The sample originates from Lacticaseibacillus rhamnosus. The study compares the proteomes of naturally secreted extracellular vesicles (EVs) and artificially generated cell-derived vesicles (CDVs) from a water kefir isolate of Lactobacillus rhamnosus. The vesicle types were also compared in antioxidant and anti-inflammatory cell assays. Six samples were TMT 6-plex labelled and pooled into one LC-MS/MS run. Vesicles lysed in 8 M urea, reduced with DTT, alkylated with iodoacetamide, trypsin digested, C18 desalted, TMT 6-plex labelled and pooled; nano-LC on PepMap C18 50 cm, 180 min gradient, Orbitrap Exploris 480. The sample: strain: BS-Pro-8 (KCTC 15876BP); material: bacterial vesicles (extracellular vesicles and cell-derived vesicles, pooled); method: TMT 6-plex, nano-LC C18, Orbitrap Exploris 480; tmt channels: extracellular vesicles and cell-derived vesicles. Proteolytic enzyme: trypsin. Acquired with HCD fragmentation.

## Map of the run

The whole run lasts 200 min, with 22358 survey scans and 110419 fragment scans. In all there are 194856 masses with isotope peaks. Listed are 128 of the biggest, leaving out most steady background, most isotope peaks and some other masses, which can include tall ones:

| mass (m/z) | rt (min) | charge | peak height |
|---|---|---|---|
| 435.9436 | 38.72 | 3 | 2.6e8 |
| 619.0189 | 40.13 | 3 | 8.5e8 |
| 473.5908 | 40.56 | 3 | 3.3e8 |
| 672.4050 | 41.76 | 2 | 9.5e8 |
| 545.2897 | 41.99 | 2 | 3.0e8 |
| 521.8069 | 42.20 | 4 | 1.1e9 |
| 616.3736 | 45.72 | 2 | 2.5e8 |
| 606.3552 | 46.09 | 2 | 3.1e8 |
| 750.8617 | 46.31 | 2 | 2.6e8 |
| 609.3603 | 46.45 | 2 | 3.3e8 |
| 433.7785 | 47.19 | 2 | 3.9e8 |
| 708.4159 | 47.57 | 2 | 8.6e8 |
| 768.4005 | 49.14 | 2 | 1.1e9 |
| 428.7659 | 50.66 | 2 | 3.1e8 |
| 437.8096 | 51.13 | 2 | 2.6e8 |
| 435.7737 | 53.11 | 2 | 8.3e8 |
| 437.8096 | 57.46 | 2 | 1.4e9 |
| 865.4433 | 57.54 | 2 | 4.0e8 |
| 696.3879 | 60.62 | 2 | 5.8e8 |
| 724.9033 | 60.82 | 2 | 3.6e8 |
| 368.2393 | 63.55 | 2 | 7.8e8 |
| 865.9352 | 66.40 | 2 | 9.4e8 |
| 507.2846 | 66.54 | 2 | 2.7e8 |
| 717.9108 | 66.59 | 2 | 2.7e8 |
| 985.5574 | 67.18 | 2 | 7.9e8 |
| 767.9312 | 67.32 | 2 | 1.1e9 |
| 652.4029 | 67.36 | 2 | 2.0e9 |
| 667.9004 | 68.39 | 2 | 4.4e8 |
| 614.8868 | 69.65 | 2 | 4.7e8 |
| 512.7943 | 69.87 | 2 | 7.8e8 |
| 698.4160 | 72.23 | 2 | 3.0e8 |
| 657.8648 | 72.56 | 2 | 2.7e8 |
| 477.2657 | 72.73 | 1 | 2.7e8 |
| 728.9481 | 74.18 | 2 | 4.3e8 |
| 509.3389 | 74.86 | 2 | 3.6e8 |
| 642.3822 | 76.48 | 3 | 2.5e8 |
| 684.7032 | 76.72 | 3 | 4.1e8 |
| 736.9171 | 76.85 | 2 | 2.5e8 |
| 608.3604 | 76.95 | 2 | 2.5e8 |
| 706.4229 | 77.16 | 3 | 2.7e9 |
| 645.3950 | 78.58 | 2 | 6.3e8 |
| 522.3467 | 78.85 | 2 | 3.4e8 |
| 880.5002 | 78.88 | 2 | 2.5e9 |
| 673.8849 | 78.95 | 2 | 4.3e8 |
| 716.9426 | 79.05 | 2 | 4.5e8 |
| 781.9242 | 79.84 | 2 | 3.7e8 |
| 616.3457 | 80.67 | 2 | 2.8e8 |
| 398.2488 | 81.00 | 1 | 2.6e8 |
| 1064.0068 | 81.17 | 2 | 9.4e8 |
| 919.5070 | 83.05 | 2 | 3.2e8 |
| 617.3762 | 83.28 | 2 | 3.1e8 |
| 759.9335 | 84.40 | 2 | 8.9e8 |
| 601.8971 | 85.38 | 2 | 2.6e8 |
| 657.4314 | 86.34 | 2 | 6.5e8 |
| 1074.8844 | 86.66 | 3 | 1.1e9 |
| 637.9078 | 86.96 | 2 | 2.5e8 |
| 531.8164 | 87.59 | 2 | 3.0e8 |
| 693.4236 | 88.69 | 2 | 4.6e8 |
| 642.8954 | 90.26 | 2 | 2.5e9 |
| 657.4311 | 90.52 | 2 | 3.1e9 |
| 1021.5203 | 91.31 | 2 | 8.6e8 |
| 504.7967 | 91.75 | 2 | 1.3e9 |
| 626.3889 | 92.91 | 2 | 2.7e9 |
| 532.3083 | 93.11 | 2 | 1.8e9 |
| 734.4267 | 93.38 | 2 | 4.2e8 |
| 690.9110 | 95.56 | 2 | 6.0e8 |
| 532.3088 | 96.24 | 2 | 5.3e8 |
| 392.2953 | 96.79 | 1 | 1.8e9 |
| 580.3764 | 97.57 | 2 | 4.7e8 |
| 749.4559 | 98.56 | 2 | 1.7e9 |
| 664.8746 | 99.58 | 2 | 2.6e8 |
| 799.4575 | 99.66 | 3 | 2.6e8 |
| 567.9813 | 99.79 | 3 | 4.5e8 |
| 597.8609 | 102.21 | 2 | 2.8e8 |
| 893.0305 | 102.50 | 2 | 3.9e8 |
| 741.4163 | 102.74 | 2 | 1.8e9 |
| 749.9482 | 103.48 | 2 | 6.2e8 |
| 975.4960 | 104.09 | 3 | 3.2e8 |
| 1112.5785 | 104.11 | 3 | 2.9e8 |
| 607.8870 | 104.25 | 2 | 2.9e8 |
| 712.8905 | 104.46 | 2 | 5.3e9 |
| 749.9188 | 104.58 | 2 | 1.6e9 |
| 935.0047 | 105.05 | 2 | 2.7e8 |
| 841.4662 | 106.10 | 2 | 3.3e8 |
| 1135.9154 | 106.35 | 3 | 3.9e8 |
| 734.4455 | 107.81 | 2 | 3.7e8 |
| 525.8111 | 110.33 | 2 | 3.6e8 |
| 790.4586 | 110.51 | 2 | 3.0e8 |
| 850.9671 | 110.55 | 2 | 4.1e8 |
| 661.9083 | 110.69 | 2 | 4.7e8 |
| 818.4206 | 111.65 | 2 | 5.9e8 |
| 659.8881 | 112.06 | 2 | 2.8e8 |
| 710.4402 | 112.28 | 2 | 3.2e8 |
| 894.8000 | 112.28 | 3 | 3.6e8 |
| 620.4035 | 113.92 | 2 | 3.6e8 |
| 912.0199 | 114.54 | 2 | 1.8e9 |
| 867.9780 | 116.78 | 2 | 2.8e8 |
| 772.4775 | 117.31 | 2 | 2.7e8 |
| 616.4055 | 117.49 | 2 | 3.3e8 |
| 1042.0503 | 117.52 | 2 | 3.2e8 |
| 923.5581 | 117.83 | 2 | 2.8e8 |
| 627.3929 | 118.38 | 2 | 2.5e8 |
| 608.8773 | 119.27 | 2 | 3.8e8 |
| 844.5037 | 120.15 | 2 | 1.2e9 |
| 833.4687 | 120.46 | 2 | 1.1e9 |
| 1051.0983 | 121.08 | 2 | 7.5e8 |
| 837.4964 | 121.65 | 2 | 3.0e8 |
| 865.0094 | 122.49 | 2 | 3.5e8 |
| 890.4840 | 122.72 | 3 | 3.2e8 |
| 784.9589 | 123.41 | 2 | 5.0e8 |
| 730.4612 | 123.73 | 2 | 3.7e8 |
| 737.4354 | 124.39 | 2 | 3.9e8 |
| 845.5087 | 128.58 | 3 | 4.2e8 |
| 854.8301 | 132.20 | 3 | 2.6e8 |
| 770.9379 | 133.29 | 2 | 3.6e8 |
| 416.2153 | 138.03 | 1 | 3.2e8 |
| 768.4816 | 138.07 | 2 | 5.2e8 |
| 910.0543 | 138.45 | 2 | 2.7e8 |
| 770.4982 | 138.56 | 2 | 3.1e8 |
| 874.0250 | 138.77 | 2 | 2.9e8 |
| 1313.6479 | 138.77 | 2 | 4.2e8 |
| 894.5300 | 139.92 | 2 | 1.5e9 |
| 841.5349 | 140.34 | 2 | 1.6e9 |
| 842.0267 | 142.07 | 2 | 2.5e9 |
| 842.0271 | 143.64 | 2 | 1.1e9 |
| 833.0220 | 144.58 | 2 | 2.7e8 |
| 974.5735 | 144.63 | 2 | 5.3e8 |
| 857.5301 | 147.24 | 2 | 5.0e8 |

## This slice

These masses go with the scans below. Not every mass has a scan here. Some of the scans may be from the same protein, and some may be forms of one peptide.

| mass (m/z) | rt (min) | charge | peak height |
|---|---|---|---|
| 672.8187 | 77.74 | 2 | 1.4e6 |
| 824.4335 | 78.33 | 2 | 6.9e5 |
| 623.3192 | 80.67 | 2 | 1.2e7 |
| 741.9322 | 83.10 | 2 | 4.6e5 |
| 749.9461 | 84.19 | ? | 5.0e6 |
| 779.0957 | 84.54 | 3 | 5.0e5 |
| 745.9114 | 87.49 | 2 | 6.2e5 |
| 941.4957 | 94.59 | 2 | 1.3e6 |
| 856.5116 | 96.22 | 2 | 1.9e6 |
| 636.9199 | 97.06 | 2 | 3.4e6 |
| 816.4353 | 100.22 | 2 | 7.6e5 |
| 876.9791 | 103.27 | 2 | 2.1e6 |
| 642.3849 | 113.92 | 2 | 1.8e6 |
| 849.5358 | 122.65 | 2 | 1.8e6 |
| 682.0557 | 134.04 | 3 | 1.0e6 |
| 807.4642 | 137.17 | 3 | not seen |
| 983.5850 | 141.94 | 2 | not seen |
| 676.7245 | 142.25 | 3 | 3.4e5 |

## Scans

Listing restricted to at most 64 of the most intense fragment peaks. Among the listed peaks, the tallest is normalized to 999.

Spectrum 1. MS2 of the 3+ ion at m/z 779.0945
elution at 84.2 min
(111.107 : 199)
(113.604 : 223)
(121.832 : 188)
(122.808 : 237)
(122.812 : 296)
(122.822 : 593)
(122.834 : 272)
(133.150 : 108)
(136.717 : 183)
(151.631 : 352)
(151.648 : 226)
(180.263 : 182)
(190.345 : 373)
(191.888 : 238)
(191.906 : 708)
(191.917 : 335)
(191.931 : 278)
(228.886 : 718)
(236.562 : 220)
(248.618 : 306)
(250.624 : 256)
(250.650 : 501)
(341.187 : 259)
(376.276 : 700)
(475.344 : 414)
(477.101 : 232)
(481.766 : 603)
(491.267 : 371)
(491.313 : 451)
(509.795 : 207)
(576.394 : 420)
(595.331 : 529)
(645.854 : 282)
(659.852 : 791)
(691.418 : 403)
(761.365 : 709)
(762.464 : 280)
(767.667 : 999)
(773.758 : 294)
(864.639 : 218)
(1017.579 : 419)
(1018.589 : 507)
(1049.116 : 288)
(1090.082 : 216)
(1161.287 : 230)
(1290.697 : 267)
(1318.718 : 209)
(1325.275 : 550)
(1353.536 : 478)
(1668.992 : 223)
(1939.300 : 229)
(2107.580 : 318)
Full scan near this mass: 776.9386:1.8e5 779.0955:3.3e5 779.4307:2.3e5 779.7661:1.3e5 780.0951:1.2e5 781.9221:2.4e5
Sequence: (+229.16)-RFNDVTINEPSAADTVK(+229.16) - confident, 99%
From: ClpL (clpL, Q58Z47)
Peak assignments:
mz,ion
376.276,y1
475.344,y2
576.394,y3
691.418,y4
1017.579,y8
481.766,b6(2+)
595.331,b8(2+)
659.852,b9(2+)
1018.589,y8 iso1

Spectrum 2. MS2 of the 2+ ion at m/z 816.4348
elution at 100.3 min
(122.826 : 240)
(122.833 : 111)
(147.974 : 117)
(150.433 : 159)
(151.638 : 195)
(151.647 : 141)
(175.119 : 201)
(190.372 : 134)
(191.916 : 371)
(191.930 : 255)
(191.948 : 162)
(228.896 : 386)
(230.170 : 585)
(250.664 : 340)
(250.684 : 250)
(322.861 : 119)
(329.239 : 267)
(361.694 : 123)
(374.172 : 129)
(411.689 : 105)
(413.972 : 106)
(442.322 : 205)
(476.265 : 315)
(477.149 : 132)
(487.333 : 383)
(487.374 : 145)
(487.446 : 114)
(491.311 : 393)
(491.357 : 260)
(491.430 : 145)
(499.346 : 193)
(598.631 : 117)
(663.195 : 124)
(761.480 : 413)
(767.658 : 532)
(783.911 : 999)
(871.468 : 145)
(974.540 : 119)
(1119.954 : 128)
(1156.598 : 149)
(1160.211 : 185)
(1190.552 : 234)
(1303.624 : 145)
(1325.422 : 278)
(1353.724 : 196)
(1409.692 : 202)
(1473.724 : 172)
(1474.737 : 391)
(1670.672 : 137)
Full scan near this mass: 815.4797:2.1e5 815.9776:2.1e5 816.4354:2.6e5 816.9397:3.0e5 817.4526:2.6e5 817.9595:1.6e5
Sequence: (+229.16)-VIGQDEAVDMVAR - confident, 99%
From: ClpL (clpL, Q58Z47)
Peak assignments:
mz,ion
175.119,y1
476.265,y4
1190.552,y11
1303.624,y12
329.239,b1
442.322,b2
499.346,b3
871.468,b6
1156.598,b9
230.170,whole tag

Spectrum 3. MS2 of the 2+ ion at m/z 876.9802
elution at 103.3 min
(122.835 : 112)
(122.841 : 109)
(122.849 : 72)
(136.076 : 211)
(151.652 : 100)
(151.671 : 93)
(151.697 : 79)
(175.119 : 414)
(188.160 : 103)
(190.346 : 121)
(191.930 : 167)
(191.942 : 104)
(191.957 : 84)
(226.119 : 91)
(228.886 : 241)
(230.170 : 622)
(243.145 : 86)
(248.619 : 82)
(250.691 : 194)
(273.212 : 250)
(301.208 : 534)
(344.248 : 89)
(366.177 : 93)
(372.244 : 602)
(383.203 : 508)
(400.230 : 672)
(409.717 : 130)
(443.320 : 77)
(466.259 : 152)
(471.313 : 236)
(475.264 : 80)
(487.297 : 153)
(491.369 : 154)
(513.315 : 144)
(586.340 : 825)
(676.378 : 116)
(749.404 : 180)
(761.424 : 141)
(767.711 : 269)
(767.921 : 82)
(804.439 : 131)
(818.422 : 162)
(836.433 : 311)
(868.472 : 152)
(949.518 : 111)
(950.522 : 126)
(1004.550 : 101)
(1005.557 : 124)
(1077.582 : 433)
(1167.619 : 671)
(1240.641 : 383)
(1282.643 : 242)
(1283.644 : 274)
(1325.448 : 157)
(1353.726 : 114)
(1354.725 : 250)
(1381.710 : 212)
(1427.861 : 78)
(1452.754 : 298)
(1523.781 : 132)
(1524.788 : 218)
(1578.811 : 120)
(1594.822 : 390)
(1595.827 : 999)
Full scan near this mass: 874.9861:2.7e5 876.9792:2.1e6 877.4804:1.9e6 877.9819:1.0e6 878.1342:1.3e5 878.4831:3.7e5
Sequence: (+229.16)-AAVDYSIQYIPQR - confident, 99%
From: ClpL (clpL, Q58Z47)
Peak assignments:
mz,ion
175.119,y1
400.230,y3
513.315,y4
676.378,y5
804.439,y6
1004.550,y8
1167.619,y9
1282.643,y10
1381.710,y11
1452.754,y12
301.208,b1
372.244,b2
471.313,b3
586.340,b4
749.404,b5
836.433,b6
949.518,b7
1077.582,b8
1240.641,b9
1353.726,b10
383.203,y3-17
818.422,b6-18
273.212,a1
344.248,a2
443.320,a3
868.472,parent-17(2+)
226.119,internal PQ
136.076,imm(Y)
230.170,whole tag
950.522,b7 iso1
1005.557,y8 iso1
1283.644,y10 iso1

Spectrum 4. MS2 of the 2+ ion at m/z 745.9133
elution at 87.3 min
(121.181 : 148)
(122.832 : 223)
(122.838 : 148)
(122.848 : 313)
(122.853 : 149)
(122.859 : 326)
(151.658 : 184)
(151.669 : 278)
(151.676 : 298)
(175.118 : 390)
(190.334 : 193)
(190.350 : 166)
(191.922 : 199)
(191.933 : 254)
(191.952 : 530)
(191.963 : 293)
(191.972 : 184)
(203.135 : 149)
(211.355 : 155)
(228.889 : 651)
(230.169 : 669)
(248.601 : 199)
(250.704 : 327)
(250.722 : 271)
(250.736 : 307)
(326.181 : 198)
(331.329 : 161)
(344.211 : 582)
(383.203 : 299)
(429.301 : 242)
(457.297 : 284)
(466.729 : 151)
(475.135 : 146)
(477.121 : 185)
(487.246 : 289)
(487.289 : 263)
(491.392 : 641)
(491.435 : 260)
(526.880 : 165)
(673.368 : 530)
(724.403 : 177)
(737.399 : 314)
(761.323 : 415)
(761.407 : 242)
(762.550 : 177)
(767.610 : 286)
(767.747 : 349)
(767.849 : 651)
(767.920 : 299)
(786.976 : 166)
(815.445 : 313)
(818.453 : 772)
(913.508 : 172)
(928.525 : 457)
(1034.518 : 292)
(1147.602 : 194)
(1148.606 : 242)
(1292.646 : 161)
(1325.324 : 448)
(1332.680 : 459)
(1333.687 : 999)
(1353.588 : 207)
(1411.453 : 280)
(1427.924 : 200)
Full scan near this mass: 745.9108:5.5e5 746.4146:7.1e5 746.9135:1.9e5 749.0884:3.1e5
Sequence: (+229.16)-NITDAALYGPAR - confident, 99%
From: Amidase (E6L36_03340, A0A508YTX7)
Peak assignments:
mz,ion
175.118,y1
818.453,y8
1034.518,y10
1147.602,y11
344.211,b1
457.297,b2
673.368,b4
815.445,b6
928.525,b7
1148.606,b9
326.181,y3-17
383.203,y4-17
429.301,a2
737.399,parent-17(2+)
230.169,whole tag

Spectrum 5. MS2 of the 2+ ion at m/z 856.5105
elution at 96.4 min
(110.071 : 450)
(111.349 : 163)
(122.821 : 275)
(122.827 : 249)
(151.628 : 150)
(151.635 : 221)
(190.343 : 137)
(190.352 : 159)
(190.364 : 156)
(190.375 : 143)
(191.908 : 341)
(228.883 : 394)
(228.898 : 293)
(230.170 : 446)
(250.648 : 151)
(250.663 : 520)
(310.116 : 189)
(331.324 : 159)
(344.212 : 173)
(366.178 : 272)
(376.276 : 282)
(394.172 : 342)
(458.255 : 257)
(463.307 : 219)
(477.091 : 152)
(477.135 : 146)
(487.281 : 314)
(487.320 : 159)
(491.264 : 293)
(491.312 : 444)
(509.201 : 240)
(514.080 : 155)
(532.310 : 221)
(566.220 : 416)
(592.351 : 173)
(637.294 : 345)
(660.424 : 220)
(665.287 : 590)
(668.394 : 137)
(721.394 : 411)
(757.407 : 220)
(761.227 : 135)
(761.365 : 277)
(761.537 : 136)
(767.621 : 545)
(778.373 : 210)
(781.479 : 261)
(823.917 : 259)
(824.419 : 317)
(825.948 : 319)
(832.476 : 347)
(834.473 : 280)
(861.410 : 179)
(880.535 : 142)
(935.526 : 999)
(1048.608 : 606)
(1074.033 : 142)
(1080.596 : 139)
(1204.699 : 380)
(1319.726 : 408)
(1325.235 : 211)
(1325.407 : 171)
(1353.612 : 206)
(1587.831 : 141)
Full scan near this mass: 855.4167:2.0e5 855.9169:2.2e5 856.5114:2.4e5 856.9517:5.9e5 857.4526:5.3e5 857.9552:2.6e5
Sequence: (+229.16)-NNPILVGDAGVGK(+229.16) - fairly confident, 90%
From: ClpL (clpL, Q58Z47)
Peak assignments:
mz,ion
376.276,y1
660.424,y5
832.476,y7
344.212,b1
458.255,b2
668.394,b4
781.479,b5
880.535,b6
1319.726,b12-17
230.170,whole tag

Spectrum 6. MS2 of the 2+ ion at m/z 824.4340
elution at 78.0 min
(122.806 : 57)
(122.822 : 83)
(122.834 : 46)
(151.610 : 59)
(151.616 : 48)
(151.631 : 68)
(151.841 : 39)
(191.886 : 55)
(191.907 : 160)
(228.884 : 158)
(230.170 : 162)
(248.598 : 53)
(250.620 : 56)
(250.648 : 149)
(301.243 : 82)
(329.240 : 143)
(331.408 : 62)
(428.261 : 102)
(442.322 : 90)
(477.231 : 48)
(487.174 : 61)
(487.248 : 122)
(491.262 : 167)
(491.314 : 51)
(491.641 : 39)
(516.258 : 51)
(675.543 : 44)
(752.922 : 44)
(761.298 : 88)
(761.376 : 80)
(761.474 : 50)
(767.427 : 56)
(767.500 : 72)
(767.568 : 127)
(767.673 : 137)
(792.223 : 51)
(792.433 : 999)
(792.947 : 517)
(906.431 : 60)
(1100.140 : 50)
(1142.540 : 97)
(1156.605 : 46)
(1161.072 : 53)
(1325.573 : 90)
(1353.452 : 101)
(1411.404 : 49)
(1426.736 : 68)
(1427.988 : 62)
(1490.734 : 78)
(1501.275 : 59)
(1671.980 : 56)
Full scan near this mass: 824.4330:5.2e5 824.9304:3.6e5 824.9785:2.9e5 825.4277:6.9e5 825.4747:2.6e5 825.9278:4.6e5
Against scan 2, the neutral mass is about 16.00 Da heavier. Shared peaks include that scan's b1, b2 and b9.
Sequence: (+229.16)-VIGQDEAVDM(+15.99)VAR - fairly confident, 90%
From: ClpL (clpL, Q58Z47)
Peak assignments:
mz,ion
906.431,y8
329.240,b1
442.322,b2
1156.605,b9
428.261,y4-64
1142.540,y11-64
301.243,a1
792.433,parent-64(2+)
230.170,whole tag

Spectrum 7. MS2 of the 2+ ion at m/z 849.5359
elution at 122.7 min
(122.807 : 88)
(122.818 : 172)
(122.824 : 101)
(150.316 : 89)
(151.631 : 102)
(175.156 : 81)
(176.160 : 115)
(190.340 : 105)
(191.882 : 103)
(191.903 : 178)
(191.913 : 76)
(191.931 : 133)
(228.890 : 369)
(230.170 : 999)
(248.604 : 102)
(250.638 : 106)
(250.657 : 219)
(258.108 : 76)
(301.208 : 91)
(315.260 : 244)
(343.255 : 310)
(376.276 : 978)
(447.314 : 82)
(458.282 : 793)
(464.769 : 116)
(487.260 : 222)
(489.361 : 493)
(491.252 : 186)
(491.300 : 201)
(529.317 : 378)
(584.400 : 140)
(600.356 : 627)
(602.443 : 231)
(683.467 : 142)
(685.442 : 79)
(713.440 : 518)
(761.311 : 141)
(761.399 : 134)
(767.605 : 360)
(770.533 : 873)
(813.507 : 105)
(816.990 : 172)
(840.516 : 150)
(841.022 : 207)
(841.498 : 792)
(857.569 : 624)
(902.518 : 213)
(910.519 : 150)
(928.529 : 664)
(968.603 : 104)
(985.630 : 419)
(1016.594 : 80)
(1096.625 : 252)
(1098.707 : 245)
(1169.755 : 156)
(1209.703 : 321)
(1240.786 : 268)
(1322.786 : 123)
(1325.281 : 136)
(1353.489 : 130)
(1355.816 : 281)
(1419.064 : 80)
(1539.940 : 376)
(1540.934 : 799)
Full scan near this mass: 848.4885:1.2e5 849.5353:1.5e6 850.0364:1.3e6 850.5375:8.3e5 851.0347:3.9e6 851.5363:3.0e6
Sequence: (+229.16)-IDAALQSPAIIK(+229.16) - confident, 99%
From: Amidase (E6L36_03340, A0A508YTX7)
Peak assignments:
mz,ion
376.276,y1
489.361,y2
602.443,y3
770.533,y5
857.569,y6
985.630,y7
1098.707,y8
1169.755,y9
1240.786,y10
1355.816,y11
343.255,b1
458.282,b2
529.317,b3
600.356,b4
713.440,b5
841.498,b6
928.529,b7
1096.625,b9
1209.703,b10
1322.786,b11
968.603,y7-17
910.519,b7-18
315.260,a1
685.442,a5
813.507,a6
841.022,parent-17(2+)
258.108,internal DAA
230.170,whole tag

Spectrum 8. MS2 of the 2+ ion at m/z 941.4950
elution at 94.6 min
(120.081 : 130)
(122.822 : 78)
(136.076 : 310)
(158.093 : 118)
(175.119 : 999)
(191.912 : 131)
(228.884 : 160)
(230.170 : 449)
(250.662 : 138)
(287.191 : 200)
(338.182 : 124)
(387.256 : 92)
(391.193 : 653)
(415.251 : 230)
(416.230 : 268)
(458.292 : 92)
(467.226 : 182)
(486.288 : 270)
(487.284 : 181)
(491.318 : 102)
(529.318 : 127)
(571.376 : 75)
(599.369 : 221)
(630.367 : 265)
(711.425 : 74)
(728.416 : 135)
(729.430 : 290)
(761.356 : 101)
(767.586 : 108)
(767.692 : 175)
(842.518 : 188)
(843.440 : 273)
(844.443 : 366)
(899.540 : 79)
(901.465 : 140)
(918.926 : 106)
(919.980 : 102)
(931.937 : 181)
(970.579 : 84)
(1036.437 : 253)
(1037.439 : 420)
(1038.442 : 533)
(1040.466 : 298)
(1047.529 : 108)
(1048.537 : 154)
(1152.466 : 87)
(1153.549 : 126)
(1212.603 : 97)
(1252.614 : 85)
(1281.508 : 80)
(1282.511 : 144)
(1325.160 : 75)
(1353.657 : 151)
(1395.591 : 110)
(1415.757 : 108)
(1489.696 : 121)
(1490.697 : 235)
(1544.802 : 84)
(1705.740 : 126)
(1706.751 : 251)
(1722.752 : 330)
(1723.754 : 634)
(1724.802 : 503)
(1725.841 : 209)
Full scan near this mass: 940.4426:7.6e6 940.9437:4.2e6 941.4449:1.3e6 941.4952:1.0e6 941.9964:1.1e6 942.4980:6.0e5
Sequence: (+229.16)-GEITVIGATTQDEYR - leaning, 75% or (+229.16)-GELTVIGATTQDEYR - doubtful, 25%
The I/L forms fit the peaks equally well.
From: ClpL (clpL, Q58Z47)
Peak assignments (best match):
mz,ion
175.119,y1
338.182,y2
467.226,y3
1040.466,y9
1153.549,y10
1252.614,y11
1353.657,y12
287.191,b1
416.230,b2
529.318,b3
630.367,b4
729.430,b5
842.518,b6
899.540,b7
970.579,b8
1415.757,b12
1544.802,b13
158.093,y1-17
711.425,b5-18
136.076,imm(Y)
230.170,whole tag
Looks chimeric with: (+229.16)-GQAIEDGFYYDTDR/2 at m/z 939.94, with y3 391.193, b2 415.251, b3 486.288, b4 599.369, b5 728.416, b6 843.440, y8 1036.437, b8 1047.529

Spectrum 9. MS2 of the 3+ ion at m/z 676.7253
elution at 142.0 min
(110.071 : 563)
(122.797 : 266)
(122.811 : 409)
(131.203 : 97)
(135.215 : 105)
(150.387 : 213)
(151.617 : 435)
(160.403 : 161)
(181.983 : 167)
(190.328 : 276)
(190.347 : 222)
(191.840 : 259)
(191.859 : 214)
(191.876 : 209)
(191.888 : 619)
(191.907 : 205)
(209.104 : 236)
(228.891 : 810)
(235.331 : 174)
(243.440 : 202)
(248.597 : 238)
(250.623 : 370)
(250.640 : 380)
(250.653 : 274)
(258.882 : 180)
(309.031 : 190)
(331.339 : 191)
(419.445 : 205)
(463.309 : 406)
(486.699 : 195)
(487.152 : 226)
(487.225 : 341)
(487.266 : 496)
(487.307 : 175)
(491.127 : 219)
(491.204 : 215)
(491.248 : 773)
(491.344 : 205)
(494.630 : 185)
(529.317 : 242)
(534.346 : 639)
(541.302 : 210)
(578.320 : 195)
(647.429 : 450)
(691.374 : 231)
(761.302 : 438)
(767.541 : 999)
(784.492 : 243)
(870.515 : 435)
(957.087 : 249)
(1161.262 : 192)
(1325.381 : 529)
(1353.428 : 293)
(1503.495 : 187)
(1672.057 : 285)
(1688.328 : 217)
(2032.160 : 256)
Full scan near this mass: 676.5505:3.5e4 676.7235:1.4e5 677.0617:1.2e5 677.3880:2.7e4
Sequence: (+229.16)-AIDLIDMTAAHLASK(+229.16) - fairly confident, 90%
From: ClpL (clpL, Q58Z47)
Peak assignments:
mz,ion
463.309,y2
534.346,y3
647.429,y4
784.492,y5
529.317,b3
870.515,b6
691.374,b11(2+)
110.071,imm(H)

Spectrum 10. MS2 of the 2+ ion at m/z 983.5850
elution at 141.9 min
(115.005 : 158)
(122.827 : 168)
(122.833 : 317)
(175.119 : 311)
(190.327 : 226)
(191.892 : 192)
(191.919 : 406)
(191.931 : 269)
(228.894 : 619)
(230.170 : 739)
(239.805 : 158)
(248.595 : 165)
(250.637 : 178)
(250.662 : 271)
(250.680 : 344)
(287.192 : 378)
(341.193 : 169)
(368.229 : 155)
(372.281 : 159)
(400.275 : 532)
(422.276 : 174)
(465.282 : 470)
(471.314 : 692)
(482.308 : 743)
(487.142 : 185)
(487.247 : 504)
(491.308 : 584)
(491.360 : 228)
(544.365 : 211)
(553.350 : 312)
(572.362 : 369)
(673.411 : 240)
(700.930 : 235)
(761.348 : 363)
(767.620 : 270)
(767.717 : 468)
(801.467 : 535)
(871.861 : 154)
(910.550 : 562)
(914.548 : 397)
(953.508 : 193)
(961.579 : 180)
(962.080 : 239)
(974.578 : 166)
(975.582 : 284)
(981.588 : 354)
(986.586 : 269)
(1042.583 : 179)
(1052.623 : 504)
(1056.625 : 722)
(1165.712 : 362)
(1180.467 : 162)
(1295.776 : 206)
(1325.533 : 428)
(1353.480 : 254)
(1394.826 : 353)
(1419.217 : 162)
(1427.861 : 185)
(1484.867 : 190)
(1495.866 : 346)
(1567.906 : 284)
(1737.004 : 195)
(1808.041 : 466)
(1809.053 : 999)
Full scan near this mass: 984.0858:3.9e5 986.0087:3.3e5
Sequence: (+229.16)-GLATTQLAAPFIAPPLR - confident, 99%
From: Amidase (E6L36_03340, A0A508YTX7)
Peak assignments:
mz,ion
175.119,y1
482.308,y4
553.350,y5
910.550,y8
981.588,y9
1052.623,y10
1165.712,y11
1394.826,y13
1495.866,y14
287.192,b1
400.275,b2
471.314,b3
572.362,b4
673.411,b5
801.467,b6
914.548,b7
1056.625,b9
1484.867,b13
368.229,y3-17
465.282,y4-17
372.281,a2
544.365,a4
974.578,parent-18(2+)
230.170,whole tag

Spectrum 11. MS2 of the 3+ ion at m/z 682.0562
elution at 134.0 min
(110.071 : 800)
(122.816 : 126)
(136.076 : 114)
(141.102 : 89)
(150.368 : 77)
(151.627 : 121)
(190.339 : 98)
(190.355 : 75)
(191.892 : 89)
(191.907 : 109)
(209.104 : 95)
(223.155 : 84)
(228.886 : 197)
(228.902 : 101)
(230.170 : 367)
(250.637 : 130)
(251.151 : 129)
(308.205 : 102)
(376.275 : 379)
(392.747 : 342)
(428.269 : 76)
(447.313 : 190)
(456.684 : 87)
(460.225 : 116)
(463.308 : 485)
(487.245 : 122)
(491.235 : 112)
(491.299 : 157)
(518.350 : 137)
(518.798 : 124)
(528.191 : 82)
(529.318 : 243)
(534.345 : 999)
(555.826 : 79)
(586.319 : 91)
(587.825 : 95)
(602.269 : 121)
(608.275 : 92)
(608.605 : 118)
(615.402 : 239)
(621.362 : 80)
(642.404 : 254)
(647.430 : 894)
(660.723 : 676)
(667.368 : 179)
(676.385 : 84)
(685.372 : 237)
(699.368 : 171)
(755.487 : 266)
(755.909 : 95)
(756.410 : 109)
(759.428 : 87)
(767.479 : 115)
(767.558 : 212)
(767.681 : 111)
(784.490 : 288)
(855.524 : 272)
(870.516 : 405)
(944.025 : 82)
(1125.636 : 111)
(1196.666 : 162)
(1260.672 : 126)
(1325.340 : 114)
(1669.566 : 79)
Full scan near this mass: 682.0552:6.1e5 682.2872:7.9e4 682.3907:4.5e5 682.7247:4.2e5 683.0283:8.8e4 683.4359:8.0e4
Compared with scan 9, this peptide measures about 15.99 Da heavier. The peaks in common include that scan's b3, b6, y2, y3, y4 and y5. Moved by the same mass, divided by the ion's charge: scan 9's b11(2+) to 699.368.
Sequence: (+229.16)-AIDLIDM(+15.99)TAAHLASK(+229.16) - confident, 99%
From: ClpL (clpL, Q58Z47)
Peak assignments:
mz,ion
376.275,y1
463.308,y2
534.345,y3
647.430,y4
784.490,y5
392.747,y5(2+)
855.524,y6
428.269,y6(2+)
587.825,y9(2+)
529.318,b3
642.404,b4
755.487,b5
870.516,b6
1260.672,b10
699.368,b11(2+)
755.909,b12(2+)
223.155,y2-18(2+)
555.826,y9-64(2+)
1125.636,b9-64
1196.666,b10-64
660.723,parent-64(3+)
676.385,parent-17(3+)
209.104,internal AH
251.151,internal HL
110.071,imm(H)
230.170,whole tag
756.410,b12(2+) iso1

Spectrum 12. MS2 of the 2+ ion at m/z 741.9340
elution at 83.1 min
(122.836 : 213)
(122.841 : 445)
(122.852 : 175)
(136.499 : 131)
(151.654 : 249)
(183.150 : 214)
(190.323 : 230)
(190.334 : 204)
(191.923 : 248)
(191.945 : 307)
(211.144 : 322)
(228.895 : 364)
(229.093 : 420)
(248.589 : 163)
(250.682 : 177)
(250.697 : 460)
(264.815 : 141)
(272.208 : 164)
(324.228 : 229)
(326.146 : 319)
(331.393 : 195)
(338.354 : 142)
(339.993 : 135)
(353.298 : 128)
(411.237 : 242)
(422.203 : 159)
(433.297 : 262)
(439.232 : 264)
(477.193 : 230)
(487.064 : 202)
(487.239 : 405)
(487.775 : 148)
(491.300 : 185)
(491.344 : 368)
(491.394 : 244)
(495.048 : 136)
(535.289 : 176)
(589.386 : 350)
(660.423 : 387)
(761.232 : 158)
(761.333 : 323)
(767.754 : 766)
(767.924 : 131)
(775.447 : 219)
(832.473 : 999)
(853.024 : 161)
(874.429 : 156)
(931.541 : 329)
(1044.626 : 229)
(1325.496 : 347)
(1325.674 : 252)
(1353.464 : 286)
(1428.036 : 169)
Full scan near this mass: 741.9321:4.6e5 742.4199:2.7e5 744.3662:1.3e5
Compared with scan 5, this peptide measures about 229.15 Da lighter. The peaks in common include that scan's y5 and y7. Moved by the same mass: scan 5's b4 to 439.232.
Sequence: NNPILVGDAGVGK(+229.16) - fairly confident, 90%
From: ClpL (clpL, Q58Z47)
Peak assignments:
mz,ion
433.297,y2
589.386,y4
660.423,y5
775.447,y6
832.473,y7
931.541,y8
1044.626,y9
229.093,b2
326.146,b3
439.232,b4
422.203,b4-17
535.289,b5-17
411.237,a4
324.228,internal PIL

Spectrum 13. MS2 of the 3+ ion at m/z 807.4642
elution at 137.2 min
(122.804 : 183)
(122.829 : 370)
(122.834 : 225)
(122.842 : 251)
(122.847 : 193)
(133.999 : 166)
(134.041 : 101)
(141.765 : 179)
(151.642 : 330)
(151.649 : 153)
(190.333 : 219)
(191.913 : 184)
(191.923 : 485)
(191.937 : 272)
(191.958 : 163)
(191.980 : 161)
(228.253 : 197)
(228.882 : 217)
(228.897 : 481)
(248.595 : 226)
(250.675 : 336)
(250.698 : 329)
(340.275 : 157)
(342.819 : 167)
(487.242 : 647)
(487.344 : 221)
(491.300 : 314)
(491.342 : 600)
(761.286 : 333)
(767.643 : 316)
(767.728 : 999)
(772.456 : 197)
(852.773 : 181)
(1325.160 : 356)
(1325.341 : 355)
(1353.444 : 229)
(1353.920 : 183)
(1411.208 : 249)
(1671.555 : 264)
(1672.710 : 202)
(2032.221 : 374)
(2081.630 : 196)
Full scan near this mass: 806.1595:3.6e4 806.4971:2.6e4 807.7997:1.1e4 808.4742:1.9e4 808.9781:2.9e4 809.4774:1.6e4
Sequence: no confident match

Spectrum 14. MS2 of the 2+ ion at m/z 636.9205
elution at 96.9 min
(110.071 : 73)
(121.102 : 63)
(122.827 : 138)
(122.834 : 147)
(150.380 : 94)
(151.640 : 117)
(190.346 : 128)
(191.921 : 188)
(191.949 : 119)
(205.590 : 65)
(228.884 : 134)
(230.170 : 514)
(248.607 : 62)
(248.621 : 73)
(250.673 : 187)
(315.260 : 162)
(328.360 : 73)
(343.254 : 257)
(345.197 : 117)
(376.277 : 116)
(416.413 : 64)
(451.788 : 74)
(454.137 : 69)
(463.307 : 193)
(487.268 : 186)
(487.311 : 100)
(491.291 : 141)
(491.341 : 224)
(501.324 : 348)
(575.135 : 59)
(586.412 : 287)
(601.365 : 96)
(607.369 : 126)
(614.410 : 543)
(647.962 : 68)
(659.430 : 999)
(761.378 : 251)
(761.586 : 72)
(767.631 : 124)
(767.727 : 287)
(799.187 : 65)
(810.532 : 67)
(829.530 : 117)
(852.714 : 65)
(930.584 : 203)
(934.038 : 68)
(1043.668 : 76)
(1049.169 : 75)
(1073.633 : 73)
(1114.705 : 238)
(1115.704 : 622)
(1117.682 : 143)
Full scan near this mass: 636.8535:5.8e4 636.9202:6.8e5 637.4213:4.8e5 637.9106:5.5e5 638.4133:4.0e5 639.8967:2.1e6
Sequence: (+229.16)-LTGIPVSK(+229.16) - confident, 99%
From: ClpL (clpL, Q58Z47)
Peak assignments:
mz,ion
376.277,y1
463.307,y2
659.430,y4
829.530,y6
930.584,y7
343.254,b1
501.324,b3
614.410,b4
810.532,b6
315.260,a1
586.412,a4
230.170,whole tag

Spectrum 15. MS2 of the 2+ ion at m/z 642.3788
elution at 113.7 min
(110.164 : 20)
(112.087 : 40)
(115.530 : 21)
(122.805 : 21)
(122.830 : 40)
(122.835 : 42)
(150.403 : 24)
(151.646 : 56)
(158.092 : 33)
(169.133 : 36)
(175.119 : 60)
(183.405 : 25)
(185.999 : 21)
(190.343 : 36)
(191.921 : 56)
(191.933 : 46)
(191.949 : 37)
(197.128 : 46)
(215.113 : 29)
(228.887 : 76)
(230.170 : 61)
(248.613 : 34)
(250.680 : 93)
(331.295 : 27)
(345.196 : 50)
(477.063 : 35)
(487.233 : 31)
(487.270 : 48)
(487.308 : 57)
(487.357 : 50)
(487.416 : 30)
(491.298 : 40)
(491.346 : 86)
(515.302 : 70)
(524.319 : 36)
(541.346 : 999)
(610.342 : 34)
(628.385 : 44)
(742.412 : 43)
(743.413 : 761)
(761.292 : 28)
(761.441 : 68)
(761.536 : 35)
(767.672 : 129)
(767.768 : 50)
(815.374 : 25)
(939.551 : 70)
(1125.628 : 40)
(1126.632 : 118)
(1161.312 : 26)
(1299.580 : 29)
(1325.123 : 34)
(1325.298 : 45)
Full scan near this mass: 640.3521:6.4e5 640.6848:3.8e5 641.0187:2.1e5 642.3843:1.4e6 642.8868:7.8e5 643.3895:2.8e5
Sequence: (+229.16)-DGLLDPVIGR - confident, 98%
From: ClpL (clpL, Q58Z47)
Peak assignments:
mz,ion
175.119,y1
541.346,y5
345.196,b1
515.302,b3
628.385,b4
743.413,b5
158.092,y1-17
215.113,y2-17
524.319,y5-17
487.308,a3
169.133,internal PV-28
197.128,internal PV
112.087,imm(R-17)
230.170,whole tag

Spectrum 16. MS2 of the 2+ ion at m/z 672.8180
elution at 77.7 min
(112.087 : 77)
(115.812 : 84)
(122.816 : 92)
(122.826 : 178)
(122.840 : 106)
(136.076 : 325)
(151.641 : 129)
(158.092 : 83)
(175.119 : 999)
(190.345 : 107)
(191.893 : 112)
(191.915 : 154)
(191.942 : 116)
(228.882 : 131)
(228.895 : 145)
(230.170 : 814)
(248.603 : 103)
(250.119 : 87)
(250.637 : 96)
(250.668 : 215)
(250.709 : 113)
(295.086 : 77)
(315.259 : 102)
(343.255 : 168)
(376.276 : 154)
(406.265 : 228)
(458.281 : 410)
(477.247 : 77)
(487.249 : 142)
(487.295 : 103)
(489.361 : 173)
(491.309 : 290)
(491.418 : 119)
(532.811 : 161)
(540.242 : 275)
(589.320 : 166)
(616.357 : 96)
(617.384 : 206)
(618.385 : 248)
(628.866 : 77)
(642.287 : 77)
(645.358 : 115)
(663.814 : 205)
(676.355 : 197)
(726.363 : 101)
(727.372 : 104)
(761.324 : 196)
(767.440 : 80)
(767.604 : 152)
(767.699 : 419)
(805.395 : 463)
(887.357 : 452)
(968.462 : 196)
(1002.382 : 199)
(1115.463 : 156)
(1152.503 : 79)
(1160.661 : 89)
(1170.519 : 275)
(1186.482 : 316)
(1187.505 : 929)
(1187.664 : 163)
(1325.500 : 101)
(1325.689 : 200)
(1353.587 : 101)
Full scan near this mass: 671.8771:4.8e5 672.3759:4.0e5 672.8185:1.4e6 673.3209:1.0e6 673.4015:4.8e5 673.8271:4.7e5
Sequence: (+229.16)-LDMSEYSDR - confident, 99%
From: ClpL (clpL, Q58Z47)
Peak assignments:
mz,ion
175.119,y1
540.242,y4
887.357,y7
1002.382,y8
343.255,b1
458.281,b2
589.320,b3
676.355,b4
805.395,b5
968.462,b6
1170.519,b8
158.092,y1-17
1152.503,b8-18
315.259,a1
663.814,parent-18(2+)
112.087,imm(R-17)
136.076,imm(Y)
230.170,whole tag

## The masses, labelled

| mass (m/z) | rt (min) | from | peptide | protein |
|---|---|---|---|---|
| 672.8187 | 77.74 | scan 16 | (+229.16)-LDMSEYSDR | clpL |
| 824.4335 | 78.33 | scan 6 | (+229.16)-VIGQDEAVDM(+15.99)VAR | clpL |
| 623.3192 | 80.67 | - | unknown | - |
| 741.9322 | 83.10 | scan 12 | NNPILVGDAGVGK(+229.16) | clpL |
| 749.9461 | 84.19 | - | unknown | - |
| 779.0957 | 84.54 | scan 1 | (+229.16)-RFNDVTINEPSAADTVK(+229.16) | clpL |
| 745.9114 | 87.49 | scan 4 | (+229.16)-NITDAALYGPAR | Amidase (A0A508YTX7) |
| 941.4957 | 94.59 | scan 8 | (+229.16)-GEITVIGATTQDEYR (I or L uncertain) | clpL |
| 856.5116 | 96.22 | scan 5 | (+229.16)-NNPILVGDAGVGK(+229.16) | clpL |
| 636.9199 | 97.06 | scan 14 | (+229.16)-LTGIPVSK(+229.16) | clpL |
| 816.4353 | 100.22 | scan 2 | (+229.16)-VIGQDEAVDMVAR | clpL |
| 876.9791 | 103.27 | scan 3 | (+229.16)-AAVDYSIQYIPQR | clpL |
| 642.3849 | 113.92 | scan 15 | (+229.16)-DGLLDPVIGR | clpL |
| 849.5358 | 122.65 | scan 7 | (+229.16)-IDAALQSPAIIK(+229.16) | Amidase (A0A508YTX7) |
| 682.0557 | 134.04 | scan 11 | (+229.16)-AIDLIDM(+15.99)TAAHLASK(+229.16) | clpL |
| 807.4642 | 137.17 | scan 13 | unknown | - |
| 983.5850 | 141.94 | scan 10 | (+229.16)-GLATTQLAAPFIAPPLR | Amidase (A0A508YTX7) |
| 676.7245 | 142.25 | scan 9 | (+229.16)-AIDLIDMTAAHLASK(+229.16) | clpL |

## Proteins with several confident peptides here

- Scans 1, 2, 3, 5, 6, 8, 9, 11, 12, 14, 15 and 16: 9 peptides of ClpL (clpL, Q58Z47). These scans cover residues 89-98, 115-127, 224-238, 250-266, 290-302, 308-322, 391-398, 418-430 and 480-488 of its 716 residues.
- Scans 4, 7 and 10: 3 peptides of Amidase (E6L36_03340, A0A508YTX7). These scans cover residues 123-134, 222-238 and 383-394 of its 483 residues.